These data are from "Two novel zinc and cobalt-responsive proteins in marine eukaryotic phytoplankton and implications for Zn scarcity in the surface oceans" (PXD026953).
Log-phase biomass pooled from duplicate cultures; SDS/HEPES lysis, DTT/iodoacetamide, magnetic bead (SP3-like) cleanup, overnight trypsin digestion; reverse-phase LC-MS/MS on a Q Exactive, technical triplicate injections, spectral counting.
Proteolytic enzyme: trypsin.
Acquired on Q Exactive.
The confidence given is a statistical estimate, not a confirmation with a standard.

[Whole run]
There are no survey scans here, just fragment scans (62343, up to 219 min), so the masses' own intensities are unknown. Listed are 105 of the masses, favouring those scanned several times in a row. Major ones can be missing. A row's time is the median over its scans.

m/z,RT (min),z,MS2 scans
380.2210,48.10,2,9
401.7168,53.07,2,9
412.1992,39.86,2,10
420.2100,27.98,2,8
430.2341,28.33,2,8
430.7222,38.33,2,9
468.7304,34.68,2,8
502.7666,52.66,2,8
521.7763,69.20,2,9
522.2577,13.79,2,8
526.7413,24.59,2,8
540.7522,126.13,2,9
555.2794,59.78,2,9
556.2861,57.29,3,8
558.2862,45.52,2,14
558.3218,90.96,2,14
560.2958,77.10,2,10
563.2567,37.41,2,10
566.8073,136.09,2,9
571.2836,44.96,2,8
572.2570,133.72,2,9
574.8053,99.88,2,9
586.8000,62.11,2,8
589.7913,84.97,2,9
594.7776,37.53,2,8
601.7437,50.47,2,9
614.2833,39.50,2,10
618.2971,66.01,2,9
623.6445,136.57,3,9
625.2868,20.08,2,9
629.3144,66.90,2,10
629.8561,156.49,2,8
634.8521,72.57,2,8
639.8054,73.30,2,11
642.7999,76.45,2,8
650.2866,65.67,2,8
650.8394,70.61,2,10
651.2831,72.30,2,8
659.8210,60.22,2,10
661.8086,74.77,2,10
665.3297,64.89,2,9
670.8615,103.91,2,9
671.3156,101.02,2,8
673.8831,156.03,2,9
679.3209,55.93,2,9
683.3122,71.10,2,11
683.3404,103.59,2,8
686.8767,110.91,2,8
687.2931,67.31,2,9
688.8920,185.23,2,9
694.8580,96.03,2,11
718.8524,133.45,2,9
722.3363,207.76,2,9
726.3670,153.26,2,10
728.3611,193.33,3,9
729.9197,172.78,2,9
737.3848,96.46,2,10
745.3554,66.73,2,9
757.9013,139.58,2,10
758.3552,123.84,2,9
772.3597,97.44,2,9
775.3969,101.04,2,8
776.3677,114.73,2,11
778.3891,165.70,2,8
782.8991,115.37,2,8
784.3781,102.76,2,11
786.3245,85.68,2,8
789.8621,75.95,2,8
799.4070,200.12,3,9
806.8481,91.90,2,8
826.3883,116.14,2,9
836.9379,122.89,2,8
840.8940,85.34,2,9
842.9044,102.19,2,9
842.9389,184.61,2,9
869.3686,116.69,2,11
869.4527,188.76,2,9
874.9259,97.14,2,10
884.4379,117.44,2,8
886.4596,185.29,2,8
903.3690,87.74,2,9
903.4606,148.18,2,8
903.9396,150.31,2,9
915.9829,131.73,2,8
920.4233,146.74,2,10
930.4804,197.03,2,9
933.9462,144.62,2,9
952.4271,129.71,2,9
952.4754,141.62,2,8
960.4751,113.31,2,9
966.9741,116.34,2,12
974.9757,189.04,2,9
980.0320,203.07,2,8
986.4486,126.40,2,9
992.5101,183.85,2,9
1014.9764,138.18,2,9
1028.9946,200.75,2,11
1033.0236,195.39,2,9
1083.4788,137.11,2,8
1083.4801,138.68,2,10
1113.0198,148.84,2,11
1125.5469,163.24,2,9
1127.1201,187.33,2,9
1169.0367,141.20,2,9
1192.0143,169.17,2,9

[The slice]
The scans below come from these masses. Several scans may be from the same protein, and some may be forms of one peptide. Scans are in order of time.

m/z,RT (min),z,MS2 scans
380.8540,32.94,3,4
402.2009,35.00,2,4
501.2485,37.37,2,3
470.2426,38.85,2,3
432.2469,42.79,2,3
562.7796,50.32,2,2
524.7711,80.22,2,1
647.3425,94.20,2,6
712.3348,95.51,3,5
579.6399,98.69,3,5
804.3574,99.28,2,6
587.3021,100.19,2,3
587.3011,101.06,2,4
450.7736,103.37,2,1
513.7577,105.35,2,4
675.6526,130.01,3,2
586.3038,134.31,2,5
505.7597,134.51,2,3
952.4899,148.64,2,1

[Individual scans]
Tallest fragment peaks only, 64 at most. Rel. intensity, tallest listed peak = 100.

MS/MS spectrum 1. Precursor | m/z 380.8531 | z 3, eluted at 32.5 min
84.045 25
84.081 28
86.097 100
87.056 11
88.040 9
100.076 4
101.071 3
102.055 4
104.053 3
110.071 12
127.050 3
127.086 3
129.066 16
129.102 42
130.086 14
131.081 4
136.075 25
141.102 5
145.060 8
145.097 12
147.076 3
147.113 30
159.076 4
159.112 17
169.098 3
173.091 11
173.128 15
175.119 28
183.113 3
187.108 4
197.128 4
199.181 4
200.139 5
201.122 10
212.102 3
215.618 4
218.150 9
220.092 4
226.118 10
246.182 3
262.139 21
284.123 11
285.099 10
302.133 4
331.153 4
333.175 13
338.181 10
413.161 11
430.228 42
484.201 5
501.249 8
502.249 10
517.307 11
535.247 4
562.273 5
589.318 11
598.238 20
Matches:
1. HM(+15.99)QANLPADK (prob. 99%)
Source protein: H15 domain-containing protein (THAPSDRAFT_9992, B8CCV4, Thalassiosira pseudonana)
Peak assignments: {"y1": 147.113, "y2": 262.139, "y3": 333.175, "y4": 430.228, "y4(2+)": 215.618, "y9(2+)": 502.249, "b2": 285.099, "b3": 413.161, "b4": 484.201, "b5": 598.238, "y1-H2O": 129.102, "y1-NH3": 130.086, "int PA-CO": 141.102, "int PA": 169.098, "int PAD": 284.123, "Imm-Q-NH3": 84.045, "Imm-K-NH3": 84.081, "Imm-L/I": 86.097, "Imm-N": 87.056, "Imm-D": 88.040, "Imm-Q": 101.071, "Imm-M": 104.053, "Imm-H": 110.071}

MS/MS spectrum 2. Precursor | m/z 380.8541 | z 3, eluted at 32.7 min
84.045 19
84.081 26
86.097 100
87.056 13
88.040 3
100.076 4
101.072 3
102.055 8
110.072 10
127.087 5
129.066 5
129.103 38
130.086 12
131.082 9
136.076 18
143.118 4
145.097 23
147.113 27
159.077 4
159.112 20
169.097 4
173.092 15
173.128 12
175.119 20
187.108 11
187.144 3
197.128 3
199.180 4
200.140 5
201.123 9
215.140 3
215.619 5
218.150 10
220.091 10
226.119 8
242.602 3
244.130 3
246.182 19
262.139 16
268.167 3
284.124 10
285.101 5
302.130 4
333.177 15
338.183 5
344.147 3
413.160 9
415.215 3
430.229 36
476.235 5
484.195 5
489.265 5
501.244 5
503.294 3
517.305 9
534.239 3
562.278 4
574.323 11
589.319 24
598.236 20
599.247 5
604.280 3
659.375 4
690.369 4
The same precursor as scan 1 and at about the same time. Shared peaks include scan 1's b3, b4, b5, y1, y2, y3, y4 and y4(2+).
Matches:
1. HM(+15.99)QANLPADK (prob. 99%)
Source protein: H15 domain-containing protein (THAPSDRAFT_9992, B8CCV4, Thalassiosira pseudonana)
Peak assignments: {"y1": 147.113, "y2": 262.139, "y3": 333.177, "y4": 430.229, "y4(2+)": 215.619, "b2": 285.101, "b3": 413.160, "b4": 484.195, "b4(2+)": 242.602, "b5": 598.236, "y1-H2O": 129.103, "y1-NH3": 130.086, "y2-H2O": 244.130, "b5-CH4SO": 534.239, "int PAD": 284.124, "Imm-Q-NH3": 84.045, "Imm-K-NH3": 84.081, "Imm-L/I": 86.097, "Imm-N": 87.056, "Imm-D": 88.040, "Imm-Q": 101.072, "Imm-H": 110.072}

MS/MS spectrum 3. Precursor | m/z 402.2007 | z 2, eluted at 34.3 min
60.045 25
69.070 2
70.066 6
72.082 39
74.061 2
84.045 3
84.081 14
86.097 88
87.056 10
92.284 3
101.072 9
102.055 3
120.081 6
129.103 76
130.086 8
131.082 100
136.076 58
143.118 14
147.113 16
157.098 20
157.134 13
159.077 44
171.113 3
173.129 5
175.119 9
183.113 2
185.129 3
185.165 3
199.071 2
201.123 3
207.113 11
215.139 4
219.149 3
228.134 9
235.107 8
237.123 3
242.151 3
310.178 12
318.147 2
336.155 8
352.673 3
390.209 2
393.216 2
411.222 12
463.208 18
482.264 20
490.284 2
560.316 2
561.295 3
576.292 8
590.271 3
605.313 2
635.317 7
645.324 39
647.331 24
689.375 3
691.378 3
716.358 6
Matches:
1. SAYATYK (prob. 95%)
Source protein: Photosystem II Psb31 protein domain-containing protein (THAPSDRAFT_24769, B8CC14, Thalassiosira pseudonana)
Peak assignments: {"y1": 147.113, "y2": 310.178, "y3": 411.222, "y4": 482.264, "y5": 645.324, "y6": 716.358, "b2": 159.077, "y1-H2O": 129.103, "y1-NH3": 130.086, "y3-H2O": 393.216, "a1": 60.045, "a2": 131.082, "int AY-CO": 207.113, "int AY": 235.107, "int YAT-H2O": 318.147, "int YAT": 336.155, "Imm-T": 74.061, "Imm-K-NH3": 84.081, "Imm-Y": 136.076}

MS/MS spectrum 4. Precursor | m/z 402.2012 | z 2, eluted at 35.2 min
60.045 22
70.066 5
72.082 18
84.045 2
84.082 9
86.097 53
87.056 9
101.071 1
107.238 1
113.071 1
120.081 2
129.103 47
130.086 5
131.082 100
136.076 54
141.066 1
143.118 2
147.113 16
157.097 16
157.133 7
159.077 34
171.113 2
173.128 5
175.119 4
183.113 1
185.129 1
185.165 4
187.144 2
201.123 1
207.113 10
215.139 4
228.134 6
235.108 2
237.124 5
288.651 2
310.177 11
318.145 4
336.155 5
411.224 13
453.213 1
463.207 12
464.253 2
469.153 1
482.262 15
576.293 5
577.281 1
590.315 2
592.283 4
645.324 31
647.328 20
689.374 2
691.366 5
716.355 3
Same precursor as scan 3. Shared peaks include scan 3's b2, y1, y2, y3, y4 and y5.
Matches:
1. SAYATYK (prob. 98%)
Source protein: Photosystem II Psb31 protein domain-containing protein (THAPSDRAFT_24769, B8CC14, Thalassiosira pseudonana)
Peak assignments: {"y1": 147.113, "y2": 310.177, "y3": 411.224, "y4": 482.262, "y5": 645.324, "b2": 159.077, "y1-H2O": 129.103, "y1-NH3": 130.086, "y4-H2O": 464.253, "b2-H2O": 141.066, "a1": 60.045, "a2": 131.082, "int AY-CO": 207.113, "int AY": 235.108, "int YAT-H2O": 318.145, "int YAT": 336.155, "Imm-K-NH3": 84.082, "Imm-Y": 136.076}

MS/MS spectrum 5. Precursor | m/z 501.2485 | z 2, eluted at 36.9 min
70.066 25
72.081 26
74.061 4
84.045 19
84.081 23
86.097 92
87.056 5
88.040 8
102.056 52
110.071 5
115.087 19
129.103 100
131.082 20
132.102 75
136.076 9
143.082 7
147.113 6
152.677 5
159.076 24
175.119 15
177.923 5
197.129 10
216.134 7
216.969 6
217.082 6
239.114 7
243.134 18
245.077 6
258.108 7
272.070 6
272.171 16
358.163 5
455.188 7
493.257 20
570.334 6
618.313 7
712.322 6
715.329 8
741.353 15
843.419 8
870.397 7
Matches:
1. ASKPAGNDEL (prob. 70%)
2. anything else (prob. 30%)
Source protein: Thioredoxin domain-containing protein (THAPSDRAFT_24932, B8CCU1, Thalassiosira pseudonana), if the peptide is right
Peak assignments: {"y1": 132.102, "y7": 715.329, "y8": 843.419, "b2": 159.076, "b8": 741.353, "b9": 870.397, "y2-H2O": 243.134, "y3-H2O": 358.163, "a2": 131.082, "int SK": 216.134, "int DE-CO": 217.082, "int DE": 245.077, "int PAGND": 455.188, "Imm-P": 70.066, "Imm-E-H2O": 84.045, "Imm-K-NH3": 84.081, "Imm-L/I": 86.097, "Imm-N": 87.056, "Imm-D": 88.040, "Imm-E": 102.056}

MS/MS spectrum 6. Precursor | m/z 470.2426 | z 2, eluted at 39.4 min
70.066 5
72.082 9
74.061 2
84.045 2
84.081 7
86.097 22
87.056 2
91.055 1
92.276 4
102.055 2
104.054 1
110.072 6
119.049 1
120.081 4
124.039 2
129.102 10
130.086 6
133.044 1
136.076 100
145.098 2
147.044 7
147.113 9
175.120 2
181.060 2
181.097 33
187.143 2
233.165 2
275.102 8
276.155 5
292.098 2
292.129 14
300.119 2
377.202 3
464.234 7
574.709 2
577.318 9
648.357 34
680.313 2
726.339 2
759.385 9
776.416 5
Matches:
1. YQALSTEK (prob. 99%)
Source protein: Thioredoxin domain-containing protein (THAPSDRAFT_24932, B8CCU1, Thalassiosira pseudonana)
Peak assignments: {"y1": 147.113, "y2": 276.155, "y3": 377.202, "y4": 464.234, "y5": 577.318, "y6": 648.357, "y7": 776.416, "b2": 292.129, "y1-H2O": 129.102, "y1-NH3": 130.086, "y7-NH3": 759.385, "b2-NH3": 275.102, "Imm-T": 74.061, "Imm-E-H2O": 84.045, "Imm-K-NH3": 84.081, "Imm-L/I": 86.097, "Imm-E": 102.055, "Imm-Y": 136.076}

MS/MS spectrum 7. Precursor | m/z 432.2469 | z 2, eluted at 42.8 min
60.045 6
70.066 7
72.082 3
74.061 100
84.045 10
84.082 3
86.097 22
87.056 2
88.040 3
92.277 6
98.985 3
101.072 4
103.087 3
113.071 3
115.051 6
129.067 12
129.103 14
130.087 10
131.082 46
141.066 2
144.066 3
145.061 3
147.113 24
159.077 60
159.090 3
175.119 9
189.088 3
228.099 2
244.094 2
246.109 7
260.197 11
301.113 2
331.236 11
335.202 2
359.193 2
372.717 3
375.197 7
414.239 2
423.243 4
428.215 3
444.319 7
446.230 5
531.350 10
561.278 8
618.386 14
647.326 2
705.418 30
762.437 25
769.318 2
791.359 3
Matches:
1. TGSSSIAIK (prob. 99%)
Source protein: H15 domain-containing protein (THAPSDRAFT_9992, B8CCV4, Thalassiosira pseudonana)
Peak assignments: {"y1": 147.113, "y2": 260.197, "y3": 331.236, "y4": 444.319, "y5": 531.350, "y6": 618.386, "y7": 705.418, "y8": 762.437, "b2": 159.077, "b3": 246.109, "y1-H2O": 129.103, "y1-NH3": 130.087, "y8-H2O(2+)": 372.717, "b2-H2O": 141.066, "b3-H2O": 228.099, "a1": 74.061, "a2": 131.082, "prec-H2O(2+)": 423.243, "int GS": 145.061, "int SSIA": 359.193, "Imm-S": 60.045, "Imm-K-NH3": 84.082, "Imm-L/I": 86.097}

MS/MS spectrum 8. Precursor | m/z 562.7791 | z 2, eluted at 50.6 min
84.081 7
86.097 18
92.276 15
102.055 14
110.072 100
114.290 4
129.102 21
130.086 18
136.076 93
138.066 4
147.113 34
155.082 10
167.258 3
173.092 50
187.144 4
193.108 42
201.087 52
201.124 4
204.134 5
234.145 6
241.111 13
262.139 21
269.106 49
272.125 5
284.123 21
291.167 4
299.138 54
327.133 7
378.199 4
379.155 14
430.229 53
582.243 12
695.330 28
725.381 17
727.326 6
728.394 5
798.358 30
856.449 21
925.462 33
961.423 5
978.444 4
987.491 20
Relative to scan 1, this peptide measures about 15.99 Da lighter. Recurring here: that scan's y1, y2 and y4. Shifted by that mass: that scan's b2 to 269.106, b5 to 582.243.
Matches:
1. HMQANLPADK (prob. 99%)
Source protein: H15 domain-containing protein (THAPSDRAFT_9992, B8CCV4, Thalassiosira pseudonana)
Peak assignments: {"y1": 147.113, "y2": 262.139, "y4": 430.229, "y7": 728.394, "y8": 856.449, "y9": 987.491, "b2": 269.106, "b5": 582.243, "b6": 695.330, "b9": 978.444, "y1-H2O": 129.102, "y1-NH3": 130.086, "b3-H2O": 379.155, "b9-NH3": 961.423, "a2": 241.111, "int PAD": 284.123, "Imm-K-NH3": 84.081, "Imm-L/I": 86.097, "Imm-H": 110.072}

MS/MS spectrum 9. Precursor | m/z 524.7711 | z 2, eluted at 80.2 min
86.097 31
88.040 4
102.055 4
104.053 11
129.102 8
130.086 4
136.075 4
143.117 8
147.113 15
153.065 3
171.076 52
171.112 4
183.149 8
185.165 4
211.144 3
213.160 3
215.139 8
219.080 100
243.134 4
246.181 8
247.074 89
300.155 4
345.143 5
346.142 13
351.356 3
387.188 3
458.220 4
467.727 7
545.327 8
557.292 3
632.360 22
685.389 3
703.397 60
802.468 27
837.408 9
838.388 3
Matches:
1. DMVASGELVK (prob. 99%)
Source protein: H15 domain-containing protein (THAPSDRAFT_9992, B8CCV4, Thalassiosira pseudonana)
Peak assignments: {"y1": 147.113, "y2": 246.181, "y5": 545.327, "y6": 632.360, "y7": 703.397, "y8": 802.468, "b2": 247.074, "b3": 346.142, "y1-H2O": 129.102, "y1-NH3": 130.086, "y7-H2O": 685.389, "a1": 88.040, "a2": 219.080, "int VA-CO": 143.117, "int VA": 171.112, "int LV-CO": 185.165, "int LV": 213.160, "int EL-CO": 215.139, "int EL": 243.134, "int GEL": 300.155, "int ASGE": 345.143, "int SGEL": 387.188, "Imm-L/I": 86.097, "Imm-E": 102.055, "Imm-M": 104.053}

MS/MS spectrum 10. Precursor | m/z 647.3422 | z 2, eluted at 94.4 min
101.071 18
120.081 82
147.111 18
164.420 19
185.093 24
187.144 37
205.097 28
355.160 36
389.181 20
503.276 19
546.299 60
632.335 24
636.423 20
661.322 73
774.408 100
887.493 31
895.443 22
Matches:
1. FGTTIIDTQAAR (prob. 90%)
Source protein: DNA-binding protein (THAPSDRAFT_34044, B8C3X0, Thalassiosira pseudonana)
Peak assignments: {"y5": 546.299, "y6": 661.322, "y7": 774.408, "y8": 887.493, "b2": 205.097, "b4-H2O": 389.181, "Imm-Q": 101.071, "Imm-F": 120.081}

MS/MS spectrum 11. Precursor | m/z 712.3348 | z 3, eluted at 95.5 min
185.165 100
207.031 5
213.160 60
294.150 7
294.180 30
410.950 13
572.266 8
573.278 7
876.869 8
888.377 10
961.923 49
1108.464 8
Matches:
1. VIVADKESGQGYSNDYDFK (prob. 90%)
Source protein: Photosystem II Psb31 protein domain-containing protein (THAPSDRAFT_24769, B8CC14, Thalassiosira pseudonana)
Peak assignments: {"y2": 294.180, "y4": 572.266, "y7": 888.377, "y9": 1108.464, "y15(2+)": 876.869, "y17(2+)": 961.923, "b2": 213.160, "a2": 185.165}

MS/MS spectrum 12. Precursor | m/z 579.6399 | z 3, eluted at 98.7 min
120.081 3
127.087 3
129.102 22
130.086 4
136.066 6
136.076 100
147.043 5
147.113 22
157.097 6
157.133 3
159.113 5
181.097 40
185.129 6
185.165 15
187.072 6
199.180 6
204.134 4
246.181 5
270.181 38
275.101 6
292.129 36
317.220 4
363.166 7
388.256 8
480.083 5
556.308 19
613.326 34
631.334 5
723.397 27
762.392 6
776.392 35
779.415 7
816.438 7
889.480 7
Matches:
1. YQALSTEKDEAIAAVK (prob. 99%)
Source protein: Thioredoxin domain-containing protein (THAPSDRAFT_24932, B8CCU1, Thalassiosira pseudonana)
Peak assignments: {"y1": 147.113, "y2": 246.181, "y3": 317.220, "y3(2+)": 159.113, "y4": 388.256, "y8": 816.438, "y12(2+)": 631.334, "y14(2+)": 723.397, "b2": 292.129, "b3": 363.166, "y1-H2O": 129.102, "y1-NH3": 130.086, "b2-NH3": 275.101, "int AL-CO": 157.133, "int AL": 185.129, "Imm-Y": 136.076}

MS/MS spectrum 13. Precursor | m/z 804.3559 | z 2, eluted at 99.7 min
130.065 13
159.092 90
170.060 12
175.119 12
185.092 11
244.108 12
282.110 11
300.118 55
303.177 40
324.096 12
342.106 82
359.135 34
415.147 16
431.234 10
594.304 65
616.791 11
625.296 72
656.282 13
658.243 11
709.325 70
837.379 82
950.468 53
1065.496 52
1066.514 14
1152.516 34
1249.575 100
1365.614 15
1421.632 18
Matches:
1. WGDPSDLQDYQGAR (prob. 99%)
Source protein: Thioredoxin domain-containing protein (THAPSDRAFT_24932, B8CCU1, Thalassiosira pseudonana)
Peak assignments: {"y1": 175.119, "y3": 303.177, "y4": 431.234, "y5": 594.304, "y6": 709.325, "y7": 837.379, "y8": 950.468, "y9": 1065.496, "y10": 1152.516, "y11": 1249.575, "y11(2+)": 625.296, "y13": 1421.632, "b2": 244.108, "b3": 359.135, "b6": 658.243, "y11-NH3(2+)": 616.791, "int PS": 185.092, "int DPS-H2O": 282.110, "int DPS": 300.118, "int DPSD": 415.147, "Imm-W": 159.092}

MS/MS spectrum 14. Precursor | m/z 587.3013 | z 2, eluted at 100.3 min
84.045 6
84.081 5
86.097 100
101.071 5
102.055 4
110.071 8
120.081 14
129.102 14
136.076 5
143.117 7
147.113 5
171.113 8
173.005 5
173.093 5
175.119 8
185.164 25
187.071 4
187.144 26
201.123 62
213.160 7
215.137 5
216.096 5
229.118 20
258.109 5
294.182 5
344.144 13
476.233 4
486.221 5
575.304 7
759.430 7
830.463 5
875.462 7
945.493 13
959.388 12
Matches:
1. DLDAAIVAEEK (prob. 99%)
Source protein: Thioredoxin domain-containing protein (THAPSDRAFT_24932, B8CCU1, Thalassiosira pseudonana)
Peak assignments: {"y1": 147.113, "y4": 476.233, "y5": 575.304, "y7": 759.430, "y8": 830.463, "y9": 945.493, "b2": 229.118, "b3": 344.144, "b5": 486.221, "y1-H2O": 129.102, "a2": 201.123, "int VA-CO": 143.117, "int VA": 171.113, "int IV-CO": 185.164, "int DA": 187.071, "int IV": 213.160, "int DAA": 258.109, "Imm-E-H2O": 84.045, "Imm-K-NH3": 84.081, "Imm-L/I": 86.097, "Imm-E": 102.055}

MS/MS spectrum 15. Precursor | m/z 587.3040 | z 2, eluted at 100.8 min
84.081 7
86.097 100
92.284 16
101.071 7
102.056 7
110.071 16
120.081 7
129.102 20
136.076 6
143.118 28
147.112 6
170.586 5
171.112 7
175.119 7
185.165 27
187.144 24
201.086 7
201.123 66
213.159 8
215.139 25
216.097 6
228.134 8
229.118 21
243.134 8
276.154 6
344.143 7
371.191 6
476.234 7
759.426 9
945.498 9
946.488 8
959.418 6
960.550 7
The same precursor as scan 14 and at about the same time. Shared peaks include scan 14's b2, b3, y1, y4, y7 and y9.
Matches:
1. DLDAAIVAEEK (prob. 99%)
Source protein: Thioredoxin domain-containing protein (THAPSDRAFT_24932, B8CCU1, Thalassiosira pseudonana)
Peak assignments: {"y1": 147.112, "y2": 276.154, "y4": 476.234, "y7": 759.426, "y9": 945.498, "b2": 229.118, "b3": 344.143, "y1-H2O": 129.102, "a2": 201.123, "int VA-CO": 143.118, "int VA": 171.112, "int IV-CO": 185.165, "int AE": 201.086, "int IV": 213.159, "int LDAA": 371.191, "Imm-K-NH3": 84.081, "Imm-L/I": 86.097, "Imm-E": 102.056}

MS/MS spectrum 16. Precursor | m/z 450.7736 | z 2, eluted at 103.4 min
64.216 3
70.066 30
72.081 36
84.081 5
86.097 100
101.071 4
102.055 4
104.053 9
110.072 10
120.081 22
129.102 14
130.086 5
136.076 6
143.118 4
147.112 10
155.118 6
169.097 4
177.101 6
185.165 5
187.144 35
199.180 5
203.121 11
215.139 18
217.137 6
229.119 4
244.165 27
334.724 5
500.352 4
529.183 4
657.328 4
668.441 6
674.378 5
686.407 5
Matches:
1. TLLTLDPK (prob. 85%)
2. anything else (prob. 15%)
Source protein: RS9, ribosomal protein 9 (RS9, B8C1H2, Thalassiosira pseudonana)
Peak assignments: {"y1": 147.112, "y2": 244.165, "y6": 686.407, "b2": 215.139, "y1-H2O": 129.102, "y1-NH3": 130.086, "a2": 187.144, "int LD": 229.119, "Imm-P": 70.066, "Imm-K-NH3": 84.081, "Imm-L/I": 86.097}

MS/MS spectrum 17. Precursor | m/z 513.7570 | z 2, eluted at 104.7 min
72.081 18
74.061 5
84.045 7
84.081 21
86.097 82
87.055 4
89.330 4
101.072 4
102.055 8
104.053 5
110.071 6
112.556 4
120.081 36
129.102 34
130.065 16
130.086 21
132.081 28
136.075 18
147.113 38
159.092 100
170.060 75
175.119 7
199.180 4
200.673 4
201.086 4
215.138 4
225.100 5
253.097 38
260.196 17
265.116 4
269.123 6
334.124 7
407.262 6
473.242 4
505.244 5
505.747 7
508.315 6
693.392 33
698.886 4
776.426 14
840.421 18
Matches:
1. WM(+15.99)NATFLK (prob. 99%)
Source protein: H15 domain-containing protein (THAPSDRAFT_9992, B8CCV4, Thalassiosira pseudonana)
Peak assignments: {"y1": 147.113, "y2": 260.196, "y3": 407.262, "y4": 508.315, "y6": 693.392, "y7": 840.421, "b2": 334.124, "y1-H2O": 129.102, "y1-NH3": 130.086, "y7-CH4SO": 776.426, "prec-NH3(2+)": 505.244, "Imm-T": 74.061, "Imm-K-NH3": 84.081, "Imm-L/I": 86.097, "Imm-N": 87.055, "Imm-M": 104.053, "Imm-F": 120.081, "Imm-W": 159.092}

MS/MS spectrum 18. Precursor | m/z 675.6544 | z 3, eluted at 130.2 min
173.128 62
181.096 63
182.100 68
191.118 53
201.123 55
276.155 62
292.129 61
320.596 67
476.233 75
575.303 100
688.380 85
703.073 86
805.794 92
Matches:
1. YQDMADKDLDAAIVAEEK (prob. 90%)
Source protein: Thioredoxin domain-containing protein (THAPSDRAFT_24932, B8CCU1, Thalassiosira pseudonana)
Peak assignments: {"y2": 276.155, "y4": 476.233, "y5": 575.303, "y6": 688.380, "b2": 292.129}

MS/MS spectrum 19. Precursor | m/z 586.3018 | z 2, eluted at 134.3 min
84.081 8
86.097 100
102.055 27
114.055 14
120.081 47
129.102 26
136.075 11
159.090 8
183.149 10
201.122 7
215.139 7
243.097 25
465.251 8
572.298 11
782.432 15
Matches:
1. (+42.01)-AEFPLPDNVK (prob. 90%)
Source protein: Uncharacterized protein (THAPSDRAFT_3481, B8BXX2, Thalassiosira pseudonana)
Peak assignments: {"y5": 572.298, "y7": 782.432, "y8(2+)": 465.251, "b1": 114.055, "b2": 243.097, "y1-H2O": 129.102, "Imm-K-NH3": 84.081, "Imm-L/I": 86.097, "Imm-E": 102.055, "Imm-F": 120.081}

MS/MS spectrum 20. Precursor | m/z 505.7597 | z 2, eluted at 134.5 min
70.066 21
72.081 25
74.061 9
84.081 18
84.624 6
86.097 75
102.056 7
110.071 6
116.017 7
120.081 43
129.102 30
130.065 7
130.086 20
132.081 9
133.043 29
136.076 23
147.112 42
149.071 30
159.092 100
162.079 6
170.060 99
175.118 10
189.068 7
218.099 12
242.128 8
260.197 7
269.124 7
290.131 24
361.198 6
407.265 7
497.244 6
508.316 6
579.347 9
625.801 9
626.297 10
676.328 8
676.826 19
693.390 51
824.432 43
Relative to scan 17, the neutral mass is about 15.99 Da lighter. Shared peaks include scan 17's y1, y2, y3, y4 and y6. Moved by the same mass: that scan's y7 to 824.432.
Matches:
1. WMNATFLK (prob. 99%)
Source protein: H15 domain-containing protein (THAPSDRAFT_9992, B8CCV4, Thalassiosira pseudonana)
Peak assignments: {"y1": 147.112, "y2": 260.197, "y3": 407.265, "y4": 508.316, "y5": 579.347, "y6": 693.390, "y7": 824.432, "y1-H2O": 129.102, "y1-NH3": 130.086, "a2": 290.131, "prec-NH3(2+)": 497.244, "Imm-T": 74.061, "Imm-K-NH3": 84.081, "Imm-L/I": 86.097, "Imm-F": 120.081, "Imm-W": 159.092}

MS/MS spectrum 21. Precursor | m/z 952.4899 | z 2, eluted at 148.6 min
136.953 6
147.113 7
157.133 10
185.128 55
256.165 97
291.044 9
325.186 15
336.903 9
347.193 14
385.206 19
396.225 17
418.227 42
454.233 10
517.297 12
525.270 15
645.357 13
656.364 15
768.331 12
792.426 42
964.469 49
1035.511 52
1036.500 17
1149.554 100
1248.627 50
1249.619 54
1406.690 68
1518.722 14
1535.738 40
Matches:
1. IAALESAVNAGDFGAVAAEK (prob. 99%)
Source protein: Photosystem II Psb31 protein domain-containing protein (THAPSDRAFT_24769, B8CC14, Thalassiosira pseudonana)
Peak assignments: {"y1": 147.113, "y3": 347.193, "y4": 418.227, "y5": 517.297, "y7": 645.357, "y8": 792.426, "y10": 964.469, "y11": 1035.511, "y12": 1149.554, "y13": 1248.627, "y15": 1406.690, "y16": 1535.738, "b2": 185.128, "b3": 256.165, "b7": 656.364, "y16-NH3": 1518.722, "a2": 157.133, "int AALE": 385.206}

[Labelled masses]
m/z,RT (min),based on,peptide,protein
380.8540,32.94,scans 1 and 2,HM(+15.99)QANLPADK,H15 domain-containing protein (B8CCV4)
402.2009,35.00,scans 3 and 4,SAYATYK,Photosystem II Psb31 protein domain-containing protein (B8CC14)
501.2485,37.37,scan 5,ASKPAGNDEL (uncertain),"Thioredoxin domain-containing protein (B8CCU1), if the peptide is right"
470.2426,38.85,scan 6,YQALSTEK,Thioredoxin domain-containing protein (B8CCU1)
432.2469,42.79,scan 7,TGSSSIAIK,H15 domain-containing protein (B8CCV4)
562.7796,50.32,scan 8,HMQANLPADK,H15 domain-containing protein (B8CCV4)
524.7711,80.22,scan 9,DMVASGELVK,H15 domain-containing protein (B8CCV4)
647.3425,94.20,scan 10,FGTTIIDTQAAR,DNA-binding protein (B8C3X0)
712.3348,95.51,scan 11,VIVADKESGQGYSNDYDFK,Photosystem II Psb31 protein domain-containing protein (B8CC14)
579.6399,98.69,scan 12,YQALSTEKDEAIAAVK,Thioredoxin domain-containing protein (B8CCU1)
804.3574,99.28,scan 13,WGDPSDLQDYQGAR,Thioredoxin domain-containing protein (B8CCU1)
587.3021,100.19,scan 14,DLDAAIVAEEK,Thioredoxin domain-containing protein (B8CCU1)
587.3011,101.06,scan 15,DLDAAIVAEEK,Thioredoxin domain-containing protein (B8CCU1)
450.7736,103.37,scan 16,TLLTLDPK,RS9
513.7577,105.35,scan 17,WM(+15.99)NATFLK,H15 domain-containing protein (B8CCV4)
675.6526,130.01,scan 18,YQDMADKDLDAAIVAEEK,Thioredoxin domain-containing protein (B8CCU1)
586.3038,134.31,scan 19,(+42.01)-AEFPLPDNVK,Uncharacterized protein (B8BXX2)
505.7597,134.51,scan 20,WMNATFLK,H15 domain-containing protein (B8CCV4)
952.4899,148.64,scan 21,IAALESAVNAGDFGAVAAEK,Photosystem II Psb31 protein domain-containing protein (B8CC14)

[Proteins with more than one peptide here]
- Scans 1, 2, 7, 8, 9, 17 and 20: 4 peptides of H15 domain-containing protein (THAPSDRAFT_9992, B8CCV4, Thalassiosira pseudonana). These scans cover residues 60-68, 70-79, 81-88 and 92-101 of its 207 residues.
- Scans 3, 4, 11 and 21: 3 peptides of Photosystem II Psb31 protein domain-containing protein (THAPSDRAFT_24769, B8CC14, Thalassiosira pseudonana). These scans cover residues 74-93, 134-140 and 147-165 of its 176 residues.
- Scans 6, 12, 13, 14, 15 and 18: 5 peptides of Thioredoxin domain-containing protein (THAPSDRAFT_24932, B8CCU1, Thalassiosira pseudonana). These scans cover residues 94-107, 143-160 and 180-195 of its 216 residues. Scan 5 may belong here too.